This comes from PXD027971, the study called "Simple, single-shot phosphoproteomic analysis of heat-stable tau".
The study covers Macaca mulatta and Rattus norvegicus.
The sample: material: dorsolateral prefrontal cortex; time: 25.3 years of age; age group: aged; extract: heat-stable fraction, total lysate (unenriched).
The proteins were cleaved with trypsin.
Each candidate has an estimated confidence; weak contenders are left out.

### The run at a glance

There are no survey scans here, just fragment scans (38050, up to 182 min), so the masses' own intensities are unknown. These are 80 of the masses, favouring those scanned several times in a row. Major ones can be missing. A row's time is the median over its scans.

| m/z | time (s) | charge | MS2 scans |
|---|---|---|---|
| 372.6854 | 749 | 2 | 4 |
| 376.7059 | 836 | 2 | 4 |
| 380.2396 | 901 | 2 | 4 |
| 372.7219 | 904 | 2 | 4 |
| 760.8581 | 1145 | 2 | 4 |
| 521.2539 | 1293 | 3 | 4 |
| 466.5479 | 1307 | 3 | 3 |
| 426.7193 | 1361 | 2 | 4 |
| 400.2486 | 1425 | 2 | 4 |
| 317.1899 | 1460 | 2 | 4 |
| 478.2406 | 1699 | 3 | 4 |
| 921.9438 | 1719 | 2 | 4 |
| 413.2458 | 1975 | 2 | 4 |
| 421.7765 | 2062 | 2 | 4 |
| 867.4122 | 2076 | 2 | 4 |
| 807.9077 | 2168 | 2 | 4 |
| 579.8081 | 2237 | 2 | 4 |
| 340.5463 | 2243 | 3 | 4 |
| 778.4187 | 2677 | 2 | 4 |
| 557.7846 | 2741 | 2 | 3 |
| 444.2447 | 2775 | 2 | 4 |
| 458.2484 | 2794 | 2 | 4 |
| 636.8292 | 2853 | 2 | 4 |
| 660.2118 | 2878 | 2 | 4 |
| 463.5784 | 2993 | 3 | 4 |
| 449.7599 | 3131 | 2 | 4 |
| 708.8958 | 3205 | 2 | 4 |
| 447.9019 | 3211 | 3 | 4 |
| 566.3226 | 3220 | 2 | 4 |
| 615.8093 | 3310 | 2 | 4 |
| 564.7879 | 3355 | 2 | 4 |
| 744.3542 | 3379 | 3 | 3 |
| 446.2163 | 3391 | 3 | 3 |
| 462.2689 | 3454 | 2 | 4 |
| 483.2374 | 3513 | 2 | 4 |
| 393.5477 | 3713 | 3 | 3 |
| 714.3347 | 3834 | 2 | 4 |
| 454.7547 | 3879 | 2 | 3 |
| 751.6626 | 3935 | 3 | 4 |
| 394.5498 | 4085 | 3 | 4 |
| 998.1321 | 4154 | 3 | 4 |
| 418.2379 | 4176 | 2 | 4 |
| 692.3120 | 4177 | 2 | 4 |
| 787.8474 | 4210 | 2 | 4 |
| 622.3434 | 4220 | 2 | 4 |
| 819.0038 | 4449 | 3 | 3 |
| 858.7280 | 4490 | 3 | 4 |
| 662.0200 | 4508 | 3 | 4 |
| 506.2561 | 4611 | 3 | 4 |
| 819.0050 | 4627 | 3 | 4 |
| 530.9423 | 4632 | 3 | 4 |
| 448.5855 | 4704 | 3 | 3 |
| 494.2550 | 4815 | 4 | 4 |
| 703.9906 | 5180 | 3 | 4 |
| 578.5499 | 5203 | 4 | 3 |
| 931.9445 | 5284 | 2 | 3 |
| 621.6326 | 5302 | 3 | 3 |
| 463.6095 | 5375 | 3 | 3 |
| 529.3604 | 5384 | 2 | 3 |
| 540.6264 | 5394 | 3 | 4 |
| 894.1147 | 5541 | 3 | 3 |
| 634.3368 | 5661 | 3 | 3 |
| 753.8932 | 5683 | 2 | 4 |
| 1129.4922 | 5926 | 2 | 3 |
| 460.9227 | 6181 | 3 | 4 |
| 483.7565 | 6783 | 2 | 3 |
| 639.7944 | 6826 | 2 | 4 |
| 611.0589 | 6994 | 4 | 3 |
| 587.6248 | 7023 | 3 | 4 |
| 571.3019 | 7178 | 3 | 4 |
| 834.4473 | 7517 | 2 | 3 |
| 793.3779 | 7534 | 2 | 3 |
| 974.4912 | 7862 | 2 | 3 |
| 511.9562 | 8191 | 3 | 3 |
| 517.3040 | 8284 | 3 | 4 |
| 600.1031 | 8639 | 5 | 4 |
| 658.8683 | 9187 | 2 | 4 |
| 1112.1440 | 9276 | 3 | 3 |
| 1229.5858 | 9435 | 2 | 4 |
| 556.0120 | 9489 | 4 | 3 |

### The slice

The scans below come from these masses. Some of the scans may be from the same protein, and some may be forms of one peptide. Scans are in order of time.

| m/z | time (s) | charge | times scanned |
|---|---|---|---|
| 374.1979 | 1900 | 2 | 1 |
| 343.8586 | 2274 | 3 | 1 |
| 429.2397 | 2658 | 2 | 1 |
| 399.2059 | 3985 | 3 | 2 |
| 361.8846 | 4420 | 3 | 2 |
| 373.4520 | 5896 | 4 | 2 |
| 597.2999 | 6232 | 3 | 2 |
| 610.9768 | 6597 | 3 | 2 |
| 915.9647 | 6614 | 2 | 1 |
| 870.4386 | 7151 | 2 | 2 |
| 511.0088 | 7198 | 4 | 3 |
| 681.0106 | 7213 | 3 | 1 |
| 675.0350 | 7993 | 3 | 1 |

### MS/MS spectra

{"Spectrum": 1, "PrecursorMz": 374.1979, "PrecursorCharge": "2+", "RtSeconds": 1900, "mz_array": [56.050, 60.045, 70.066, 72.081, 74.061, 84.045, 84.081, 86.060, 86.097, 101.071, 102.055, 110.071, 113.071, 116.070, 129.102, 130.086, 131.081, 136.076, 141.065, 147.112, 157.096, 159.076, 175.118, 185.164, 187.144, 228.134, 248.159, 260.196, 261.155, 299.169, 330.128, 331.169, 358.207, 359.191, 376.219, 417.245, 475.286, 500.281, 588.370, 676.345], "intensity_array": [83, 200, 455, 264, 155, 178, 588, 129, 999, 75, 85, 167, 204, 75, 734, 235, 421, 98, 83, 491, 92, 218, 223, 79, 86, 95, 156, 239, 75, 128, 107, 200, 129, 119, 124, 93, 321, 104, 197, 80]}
Putative IDs:
  ASDVDIK (confidence 95%)
From: AHNAK nucleoprotein (AHNAK, F6S2X3)
Peak assignments: 60.045 S immonium, 72.081 V immonium, 84.081 K-NH3 immonium, 86.097 L/I immonium, 129.102 y1-H2O, 130.086 y1-NH3, 131.081 a2, 141.065 b2-H2O, 147.112 y1, 159.076 b2, 260.196 y2, 330.128 int. DVD, 676.345 y6

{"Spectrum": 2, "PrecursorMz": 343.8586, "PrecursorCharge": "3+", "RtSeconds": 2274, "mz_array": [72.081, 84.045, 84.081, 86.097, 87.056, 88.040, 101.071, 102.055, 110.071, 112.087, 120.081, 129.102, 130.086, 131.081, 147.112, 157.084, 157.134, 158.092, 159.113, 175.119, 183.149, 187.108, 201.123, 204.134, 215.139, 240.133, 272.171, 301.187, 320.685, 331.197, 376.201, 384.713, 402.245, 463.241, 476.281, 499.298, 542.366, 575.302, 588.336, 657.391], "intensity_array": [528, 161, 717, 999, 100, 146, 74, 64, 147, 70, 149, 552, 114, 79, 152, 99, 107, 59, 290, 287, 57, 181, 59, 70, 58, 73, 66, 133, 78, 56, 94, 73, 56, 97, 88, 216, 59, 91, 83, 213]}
Putative IDs:
  ASDVDIKGPK (confidence 90%)
From: AHNAK nucleoprotein (AHNAK, F6S2X3)
Peak assignments: 72.081 V immonium, 84.081 K-NH3 immonium, 86.097 L/I immonium, 88.040 D immonium, 129.102 y1-H2O, 130.086 y1-NH3, 131.081 a2, 147.112 y1, 301.187 y3, 320.685 y6-NH3^2, 542.366 y5, 657.391 y6

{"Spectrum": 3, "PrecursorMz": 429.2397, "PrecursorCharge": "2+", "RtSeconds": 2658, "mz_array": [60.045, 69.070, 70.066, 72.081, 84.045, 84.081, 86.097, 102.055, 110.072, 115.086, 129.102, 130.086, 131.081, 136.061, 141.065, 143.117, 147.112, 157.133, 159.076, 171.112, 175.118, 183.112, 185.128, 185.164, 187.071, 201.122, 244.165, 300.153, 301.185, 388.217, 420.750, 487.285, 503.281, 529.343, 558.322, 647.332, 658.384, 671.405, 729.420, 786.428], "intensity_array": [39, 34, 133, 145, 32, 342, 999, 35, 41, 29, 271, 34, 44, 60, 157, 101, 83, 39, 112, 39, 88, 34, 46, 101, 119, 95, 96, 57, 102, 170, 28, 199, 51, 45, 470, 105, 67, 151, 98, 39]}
Putative IDs:
  ADIAVSGPK (confidence 99%)
From: AHNAK nucleoprotein (AHNAK, F6S2X3)
Peak assignments: 60.045 S immonium, 70.066 P immonium, 72.081 V immonium, 84.081 K-NH3 immonium, 86.097 L/I immonium, 129.102 y1-H2O, 130.086 y1-NH3, 143.117 int. AV-CO, 147.112 y1, 157.133 int. IA-CO, 159.076 a2, 171.112 int. AV, 185.128 int. IA, 187.071 b2, 244.165 y2, 300.153 b3, 301.185 y3, 388.217 y4, 487.285 y5, 558.322 y6, 671.405 y7, 786.428 y8

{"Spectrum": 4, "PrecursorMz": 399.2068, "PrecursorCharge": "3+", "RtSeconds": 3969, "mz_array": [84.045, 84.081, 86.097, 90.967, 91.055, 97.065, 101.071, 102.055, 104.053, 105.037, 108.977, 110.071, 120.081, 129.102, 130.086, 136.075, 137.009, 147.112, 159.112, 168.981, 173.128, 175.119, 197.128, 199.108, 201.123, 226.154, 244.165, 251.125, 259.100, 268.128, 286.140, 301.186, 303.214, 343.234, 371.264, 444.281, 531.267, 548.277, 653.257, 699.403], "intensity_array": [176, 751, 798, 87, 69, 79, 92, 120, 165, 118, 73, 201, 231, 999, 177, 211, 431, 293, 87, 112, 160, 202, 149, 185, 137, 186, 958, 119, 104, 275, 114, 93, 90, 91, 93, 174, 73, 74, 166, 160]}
Putative IDs:
  MKDYDVTVPK (confidence 99%)
From: AHNAK nucleoprotein (AHNAK, F6S2X3)
Peak assignments: 84.081 K-NH3 immonium, 104.053 M immonium, 129.102 y1-H2O, 130.086 y1-NH3, 136.075 Y immonium, 147.112 y1, 226.154 y2-H2O, 244.165 y2, 343.234 y3, 444.281 y4, 653.257 b5

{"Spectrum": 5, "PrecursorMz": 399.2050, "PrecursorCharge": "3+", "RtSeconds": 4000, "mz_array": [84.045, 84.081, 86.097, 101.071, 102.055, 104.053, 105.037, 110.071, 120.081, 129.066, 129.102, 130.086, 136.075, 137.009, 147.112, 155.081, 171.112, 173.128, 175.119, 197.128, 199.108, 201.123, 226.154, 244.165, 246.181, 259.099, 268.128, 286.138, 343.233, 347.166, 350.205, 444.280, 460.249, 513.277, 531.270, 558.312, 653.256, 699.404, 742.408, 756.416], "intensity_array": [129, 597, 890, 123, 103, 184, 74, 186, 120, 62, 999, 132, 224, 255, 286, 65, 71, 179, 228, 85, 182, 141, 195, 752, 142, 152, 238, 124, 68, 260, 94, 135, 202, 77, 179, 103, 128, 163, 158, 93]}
Same precursor as scan 4. Recurring here: that scan's b5, y1, y2, y3 and y4.
Putative IDs:
  MKDYDVTVPK (confidence 99%)
From: AHNAK nucleoprotein (AHNAK, F6S2X3)
Peak assignments: 84.081 K-NH3 immonium, 104.053 M immonium, 129.102 y1-H2O, 130.086 y1-NH3, 136.075 Y immonium, 147.112 y1, 226.154 y2-H2O, 244.165 y2, 343.233 y3, 444.280 y4, 653.256 b5

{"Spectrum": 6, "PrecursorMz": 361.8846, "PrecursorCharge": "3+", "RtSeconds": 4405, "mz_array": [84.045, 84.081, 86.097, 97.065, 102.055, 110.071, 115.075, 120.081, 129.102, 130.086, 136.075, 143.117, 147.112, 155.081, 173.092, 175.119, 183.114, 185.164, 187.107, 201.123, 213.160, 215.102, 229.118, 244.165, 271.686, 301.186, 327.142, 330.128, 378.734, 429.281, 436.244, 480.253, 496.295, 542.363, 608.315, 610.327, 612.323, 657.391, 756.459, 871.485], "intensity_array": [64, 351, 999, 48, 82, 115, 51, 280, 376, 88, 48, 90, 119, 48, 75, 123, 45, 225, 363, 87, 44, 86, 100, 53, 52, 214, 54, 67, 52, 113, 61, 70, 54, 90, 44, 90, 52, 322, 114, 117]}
Putative IDs:
  VLDVDIKGPK (confidence 99%)
From: AHNAK nucleoprotein (AHNAK, F6S2X3)
Peak assignments: 84.081 K-NH3 immonium, 86.097 L/I immonium, 129.102 y1-H2O, 130.086 y1-NH3, 147.112 y1, 155.081 int. GP, 185.164 a2, 187.107 int. DV-CO, 201.123 int. LD-CO, 213.160 b2, 215.102 int. DV, 229.118 int. LD, 244.165 y2, 271.686 y5^2, 301.186 y3, 330.128 int. DVD, 378.734 y7^2, 429.281 y4, 436.244 y8^2, 542.363 y5, 657.391 y6, 756.459 y7, 871.485 y8

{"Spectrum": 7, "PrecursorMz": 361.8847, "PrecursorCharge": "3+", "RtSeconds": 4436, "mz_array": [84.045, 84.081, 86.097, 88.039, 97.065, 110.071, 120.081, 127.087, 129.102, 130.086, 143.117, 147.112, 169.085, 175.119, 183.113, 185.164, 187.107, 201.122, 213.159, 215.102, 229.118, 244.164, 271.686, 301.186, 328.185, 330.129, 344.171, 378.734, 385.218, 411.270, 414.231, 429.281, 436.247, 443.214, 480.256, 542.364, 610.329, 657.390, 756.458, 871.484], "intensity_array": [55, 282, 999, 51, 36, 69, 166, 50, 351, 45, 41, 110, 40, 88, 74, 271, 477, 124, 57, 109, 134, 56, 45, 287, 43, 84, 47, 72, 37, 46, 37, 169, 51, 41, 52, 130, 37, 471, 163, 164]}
The same precursor as scan 6. Recurring here: scan 6's y4, y5, y5^2, y6, y7, y7^2, y8 and y8^2.
Putative IDs:
  VLDVDIKGPK (confidence 99%)
From: AHNAK nucleoprotein (AHNAK, F6S2X3)
Peak assignments: 84.081 K-NH3 immonium, 86.097 L/I immonium, 88.039 D immonium, 129.102 y1-H2O, 130.086 y1-NH3, 147.112 y1, 185.164 a2, 187.107 int. DV-CO, 201.122 int. LD-CO, 213.159 b2, 215.102 int. DV, 229.118 int. LD, 244.164 y2, 271.686 y5^2, 301.186 y3, 328.185 b3, 330.129 int. DVD, 378.734 y7^2, 411.270 y4-H2O, 414.231 int. DIKG, 429.281 y4, 436.247 y8^2, 443.214 int. LDVD, 542.364 y5, 657.390 y6, 756.458 y7, 871.484 y8

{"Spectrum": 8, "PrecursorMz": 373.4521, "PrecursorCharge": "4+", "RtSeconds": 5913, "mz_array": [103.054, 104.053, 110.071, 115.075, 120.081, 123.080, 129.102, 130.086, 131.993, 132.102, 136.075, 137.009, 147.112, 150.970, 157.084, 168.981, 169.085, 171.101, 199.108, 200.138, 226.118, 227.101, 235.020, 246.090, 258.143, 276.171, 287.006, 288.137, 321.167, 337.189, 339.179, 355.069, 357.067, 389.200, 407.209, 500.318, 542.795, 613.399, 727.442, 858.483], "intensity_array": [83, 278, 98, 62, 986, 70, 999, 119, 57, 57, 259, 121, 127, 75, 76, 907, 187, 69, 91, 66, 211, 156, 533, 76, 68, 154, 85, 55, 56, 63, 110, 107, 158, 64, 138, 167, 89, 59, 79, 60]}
Putative IDs:
  FKMPEMNIKPQK (confidence 99%)
From: AHNAK nucleoprotein (AHNAK, F6S2X3)
Peak assignments: 104.053 M immonium, 120.081 F immonium, 129.102 y1-H2O, 130.086 y1-NH3, 147.112 y1, 258.143 y2-NH3, 276.171 b2, 389.200 b3-H2O, 407.209 b3, 500.318 y4, 542.795 y9^2, 613.399 y5, 727.442 y6, 858.483 y7

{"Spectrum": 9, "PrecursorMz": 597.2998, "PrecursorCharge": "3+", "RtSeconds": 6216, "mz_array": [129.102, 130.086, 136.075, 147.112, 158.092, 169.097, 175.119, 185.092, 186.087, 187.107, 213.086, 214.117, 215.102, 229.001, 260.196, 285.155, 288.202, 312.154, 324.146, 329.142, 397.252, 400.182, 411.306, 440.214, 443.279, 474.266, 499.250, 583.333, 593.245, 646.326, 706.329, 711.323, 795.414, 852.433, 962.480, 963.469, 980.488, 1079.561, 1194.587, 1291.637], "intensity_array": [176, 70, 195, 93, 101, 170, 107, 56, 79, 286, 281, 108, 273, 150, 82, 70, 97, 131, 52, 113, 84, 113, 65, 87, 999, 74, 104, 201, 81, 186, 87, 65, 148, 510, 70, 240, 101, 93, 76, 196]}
Putative IDs:
  VDVNAPDVQGPDWHLK (confidence 99%)
From: AHNAK nucleoprotein (AHNAK, F6S2X3)
Peak assignments: 129.102 y1-H2O, 130.086 y1-NH3, 147.112 y1, 158.092 int. NA-CO, 169.097 int. AP, 185.092 int. PD-CO, 186.087 int. NA, 187.107 a2, 213.086 int. PD, 214.117 int. VN, 215.102 b2, 260.196 y2, 285.155 int. VNA, 312.154 int. PDV, 324.146 int. WH, 329.142 int. DVN, 397.252 y3, 400.182 int. DVNA, 440.214 int. PDVQ, 499.250 b5, 583.333 y4, 646.326 y11^2, 711.323 b7, 795.414 y6, 852.433 y7, 962.480 y8-H2O, 963.469 y8-NH3, 980.488 y8, 1079.561 y9, 1194.587 y10, 1291.637 y11

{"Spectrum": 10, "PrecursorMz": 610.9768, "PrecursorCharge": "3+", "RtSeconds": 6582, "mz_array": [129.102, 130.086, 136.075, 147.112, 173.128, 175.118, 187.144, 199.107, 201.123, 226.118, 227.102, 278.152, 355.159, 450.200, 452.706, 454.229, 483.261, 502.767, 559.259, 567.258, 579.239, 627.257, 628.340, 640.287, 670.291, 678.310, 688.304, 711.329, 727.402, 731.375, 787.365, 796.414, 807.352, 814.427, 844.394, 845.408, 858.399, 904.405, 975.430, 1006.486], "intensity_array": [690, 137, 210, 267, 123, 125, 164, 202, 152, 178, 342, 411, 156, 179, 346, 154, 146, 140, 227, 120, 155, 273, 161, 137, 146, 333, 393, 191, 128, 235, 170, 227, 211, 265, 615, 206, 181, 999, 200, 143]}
Putative IDs:
  LKGDVDVSLPEVEGDMK (confidence 99%)
From: AHNAK nucleoprotein (AHNAK, F6S2X3)
Peak assignments: 129.102 y1-H2O, 130.086 y1-NH3, 147.112 y1, 173.128 int. SL-CO, 199.107 b4-NH3^2, 201.123 int. SL, 227.102 int. PE, 278.152 y2, 450.200 y4, 452.706 y8^2, 579.239 y5, 627.257 int. PEVEGD, 678.310 y6, 727.402 b7, 796.414 b8-H2O, 807.352 y7, 814.427 b8, 904.405 y8
Likely co-fragmented peptide: APQEVDAFMGVESGHMK [z=3] - 640.287 b6, 688.304 y6, 711.329 b7, 844.394 y8, 858.399 b8, 975.430 y9

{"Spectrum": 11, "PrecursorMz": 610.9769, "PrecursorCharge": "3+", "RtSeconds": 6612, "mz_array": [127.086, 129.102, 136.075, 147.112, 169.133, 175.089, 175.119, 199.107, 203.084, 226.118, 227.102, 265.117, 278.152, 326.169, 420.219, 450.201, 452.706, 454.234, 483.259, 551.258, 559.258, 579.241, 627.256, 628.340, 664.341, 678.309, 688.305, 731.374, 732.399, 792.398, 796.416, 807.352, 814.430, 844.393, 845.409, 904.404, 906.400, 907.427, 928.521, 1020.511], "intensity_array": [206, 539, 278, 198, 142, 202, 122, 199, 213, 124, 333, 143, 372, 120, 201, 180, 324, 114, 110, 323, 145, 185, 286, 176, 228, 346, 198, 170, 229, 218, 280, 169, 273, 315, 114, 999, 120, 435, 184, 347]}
Same precursor as scan 10. Shared peaks include scan 10's y1, y2, y4, y5, y6, y7, y8 and y8^2.
Putative IDs:
  LKGDVDVSLPEVEGDMK (confidence 99%)
From: AHNAK nucleoprotein (AHNAK, F6S2X3)
Peak assignments: 129.102 y1-H2O, 147.112 y1, 199.107 b4-NH3^2, 278.152 y2, 326.169 int. PEV, 450.201 y4, 452.706 y8^2, 579.241 y5, 627.256 int. PEVEGD, 678.309 y6, 796.416 b8-H2O, 807.352 y7, 814.430 b8, 904.404 y8

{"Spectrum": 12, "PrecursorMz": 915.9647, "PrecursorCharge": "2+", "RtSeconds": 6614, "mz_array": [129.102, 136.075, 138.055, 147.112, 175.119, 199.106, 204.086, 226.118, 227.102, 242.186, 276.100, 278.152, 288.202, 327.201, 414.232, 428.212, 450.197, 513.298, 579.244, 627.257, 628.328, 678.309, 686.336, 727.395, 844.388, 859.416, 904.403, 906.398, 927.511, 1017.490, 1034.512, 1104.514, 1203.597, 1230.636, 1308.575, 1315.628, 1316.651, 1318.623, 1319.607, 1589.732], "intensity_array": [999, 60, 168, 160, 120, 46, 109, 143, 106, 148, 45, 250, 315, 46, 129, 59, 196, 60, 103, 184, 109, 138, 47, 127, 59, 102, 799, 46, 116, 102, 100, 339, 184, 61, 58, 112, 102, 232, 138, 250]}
The same neutral mass as scan 11, at another charge and at about the same time. The peaks in common include scan 11's y1, y2, y4, y5, y6 and y8.
Putative IDs:
  LKGDVDVSLPEVEGDMK (confidence 99%)
From: AHNAK nucleoprotein (AHNAK, F6S2X3)
Peak assignments: 129.102 y1-H2O, 147.112 y1, 199.106 int. PE-CO, 227.102 int. PE, 242.186 b2, 278.152 y2, 414.232 b4, 450.197 y4, 513.298 b5, 579.244 y5, 627.257 int. PEVEGD, 628.328 b6, 678.309 y6, 727.395 b7, 859.416 y16^2, 904.403 y8, 927.511 b9, 1017.490 y9, 1104.514 y10, 1203.597 y11, 1318.623 y12, 1589.732 y15

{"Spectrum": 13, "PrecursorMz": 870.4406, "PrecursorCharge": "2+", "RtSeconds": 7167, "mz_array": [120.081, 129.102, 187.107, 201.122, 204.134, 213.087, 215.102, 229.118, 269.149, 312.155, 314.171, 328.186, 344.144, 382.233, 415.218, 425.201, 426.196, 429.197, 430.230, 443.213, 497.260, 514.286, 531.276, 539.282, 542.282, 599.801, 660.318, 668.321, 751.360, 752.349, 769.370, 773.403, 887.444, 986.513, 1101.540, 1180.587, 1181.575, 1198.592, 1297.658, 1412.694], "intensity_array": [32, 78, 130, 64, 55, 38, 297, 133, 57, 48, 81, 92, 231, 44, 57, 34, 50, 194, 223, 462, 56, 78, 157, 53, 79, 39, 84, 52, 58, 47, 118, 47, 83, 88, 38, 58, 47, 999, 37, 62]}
Putative IDs:
  VDIDVPDVNLETPEGK (confidence 99%)
From: AHNAK nucleoprotein (AHNAK, F6S2X3)
Peak assignments: 129.102 y1-H2O, 187.107 a2, 201.122 int. DI-CO, 204.134 y2, 213.087 int. PD, 215.102 b2, 229.118 int. DI, 312.155 int. DVP, 328.186 b3, 344.144 int. DID, 415.218 a4, 425.201 b4-H2O, 426.196 int. PDVN, 430.230 y4, 443.213 b4, 514.286 a5, 531.276 y5, 539.282 int. PDVNL, 542.282 b5, 599.801 y11^2, 660.318 y6, 668.321 int. PDVNLE, 773.403 y7, 887.444 y8, 986.513 y9, 1101.540 y10, 1180.587 y11-H2O, 1181.575 y11-NH3, 1198.592 y11, 1297.658 y12, 1412.694 y13

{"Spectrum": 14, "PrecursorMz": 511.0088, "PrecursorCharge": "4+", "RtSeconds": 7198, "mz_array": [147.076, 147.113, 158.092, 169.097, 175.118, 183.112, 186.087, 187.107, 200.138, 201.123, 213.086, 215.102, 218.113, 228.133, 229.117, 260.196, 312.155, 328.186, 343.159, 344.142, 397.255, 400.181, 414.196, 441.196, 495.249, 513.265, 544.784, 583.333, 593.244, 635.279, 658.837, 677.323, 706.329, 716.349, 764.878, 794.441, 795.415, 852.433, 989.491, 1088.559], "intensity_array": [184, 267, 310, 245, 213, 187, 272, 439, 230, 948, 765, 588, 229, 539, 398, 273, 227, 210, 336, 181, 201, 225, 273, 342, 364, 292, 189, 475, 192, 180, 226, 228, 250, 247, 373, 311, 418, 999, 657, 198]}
Putative IDs:
  VDINAPDVEVHGPDWHLK (confidence 99%)
From: AHNAK nucleoprotein (AHNAK, F6S2X3)
Peak assignments: 147.113 y1, 158.092 int. NA-CO, 169.097 int. AP, 186.087 int. NA, 187.107 a2, 200.138 int. IN-CO, 201.123 int. DI-CO, 213.086 int. PD, 215.102 b2, 228.133 int. IN, 229.117 int. DI, 260.196 y2, 312.155 int. PDV, 328.186 b3, 343.159 int. DIN, 344.142 int. DVE, 397.255 y3, 414.196 int. DINA, 441.196 int. PDVE, 495.249 y8^2, 513.265 b5, 544.784 y9^2, 583.333 y4, 658.837 y11^2, 677.323 int. PDVEVH, 716.349 y12^2, 764.878 y13^2, 795.415 y6, 852.433 y7, 989.491 y8, 1088.559 y9

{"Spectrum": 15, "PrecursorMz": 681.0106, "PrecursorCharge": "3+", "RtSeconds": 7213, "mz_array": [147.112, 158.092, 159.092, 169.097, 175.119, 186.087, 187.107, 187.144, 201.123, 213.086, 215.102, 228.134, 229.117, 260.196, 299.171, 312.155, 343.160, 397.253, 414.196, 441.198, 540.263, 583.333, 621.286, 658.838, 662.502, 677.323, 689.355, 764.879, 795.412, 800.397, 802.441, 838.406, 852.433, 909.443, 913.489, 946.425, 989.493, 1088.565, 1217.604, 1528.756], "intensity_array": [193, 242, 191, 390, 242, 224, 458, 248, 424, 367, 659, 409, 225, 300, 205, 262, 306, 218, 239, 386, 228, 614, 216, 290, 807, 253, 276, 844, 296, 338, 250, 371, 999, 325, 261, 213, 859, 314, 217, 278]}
Same neutral mass as scan 14, at another charge and at about the same time. Shared peaks include scan 14's y3, y4, y6, y7, y8, y9, y11^2 and y13^2.
Putative IDs:
  VDINAPDVEVHGPDWHLK (confidence 99%)
From: AHNAK nucleoprotein (AHNAK, F6S2X3)
Peak assignments: 147.112 y1, 158.092 int. NA-CO, 159.092 W immonium, 169.097 int. AP, 186.087 int. NA, 187.107 a2, 201.123 int. DI-CO, 213.086 int. PD, 215.102 b2, 228.134 int. IN, 229.117 int. DI, 260.196 y2, 299.171 int. INA, 312.155 int. PDV, 343.160 int. DIN, 397.253 y3, 414.196 int. DINA, 441.198 int. PDVE, 540.263 int. PDVEV, 583.333 y4, 658.838 y11^2, 677.323 int. PDVEVH, 764.879 y13^2, 795.412 y6, 800.397 y14^2, 852.433 y7, 989.493 y8, 1088.565 y9, 1217.604 y10, 1528.756 y13

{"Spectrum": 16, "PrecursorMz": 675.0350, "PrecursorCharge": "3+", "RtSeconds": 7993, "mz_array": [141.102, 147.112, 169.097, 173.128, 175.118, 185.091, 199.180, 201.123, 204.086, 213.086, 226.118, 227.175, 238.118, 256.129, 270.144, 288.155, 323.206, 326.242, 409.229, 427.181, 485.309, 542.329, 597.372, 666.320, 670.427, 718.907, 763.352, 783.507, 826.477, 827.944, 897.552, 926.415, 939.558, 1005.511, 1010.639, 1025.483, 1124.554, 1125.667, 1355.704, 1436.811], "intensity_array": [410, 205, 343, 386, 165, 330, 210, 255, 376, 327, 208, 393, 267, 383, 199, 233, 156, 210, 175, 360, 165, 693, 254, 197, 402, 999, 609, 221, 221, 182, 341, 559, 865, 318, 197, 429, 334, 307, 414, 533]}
Putative IDs:
  APSISMPDVDLNLKGPQIK (confidence 99%)
From: AHNAK nucleoprotein (AHNAK, F6S2X3)
Peak assignments: 141.102 a2, 147.112 y1, 169.097 b2, 173.128 int. SI-CO, 185.091 int. PS, 201.123 int. SI, 213.086 int. PD, 226.118 int. PQ, 238.118 b3-H2O, 256.129 b3, 270.144 int. SIS-H2O, 288.155 int. SIS, 427.181 int. PDVD, 485.309 y4, 542.329 y5, 670.427 y6, 718.907 y13^2, 783.507 y7, 827.944 y15^2, 897.552 y8, 1010.639 y9, 1125.667 y10, 1436.811 y13

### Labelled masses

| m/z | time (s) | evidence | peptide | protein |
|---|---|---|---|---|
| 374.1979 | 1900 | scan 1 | ASDVDIK | AHNAK |
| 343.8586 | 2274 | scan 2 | ASDVDIKGPK | AHNAK |
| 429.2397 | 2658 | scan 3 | ADIAVSGPK | AHNAK |
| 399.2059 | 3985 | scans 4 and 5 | MKDYDVTVPK | AHNAK |
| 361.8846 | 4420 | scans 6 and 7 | VLDVDIKGPK | AHNAK |
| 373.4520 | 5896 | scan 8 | FKMPEMNIKPQK | AHNAK |
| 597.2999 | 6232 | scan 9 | VDVNAPDVQGPDWHLK | AHNAK |
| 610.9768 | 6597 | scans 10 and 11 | LKGDVDVSLPEVEGDMK | AHNAK |
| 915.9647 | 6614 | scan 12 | LKGDVDVSLPEVEGDMK | AHNAK |
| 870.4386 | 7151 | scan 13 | VDIDVPDVNLETPEGK | AHNAK |
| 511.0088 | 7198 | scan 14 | VDINAPDVEVHGPDWHLK | AHNAK |
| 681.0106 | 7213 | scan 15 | VDINAPDVEVHGPDWHLK | AHNAK |
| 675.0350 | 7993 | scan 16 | APSISMPDVDLNLKGPQIK | AHNAK |

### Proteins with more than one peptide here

- Scans 1, 2, 3, 4, 5, 6, 7, 8, 9, 10, 11, 12, 13, 14, 15 and 16: 11 peptides of AHNAK nucleoprotein (AHNAK, F6S2X3). These scans cover residues 1156-1164, 1340-1366, 1442-1453, 1468-1477, 1484-1511, 1548-1563, 2385-2403 and 2429-2444 of its 5825 residues.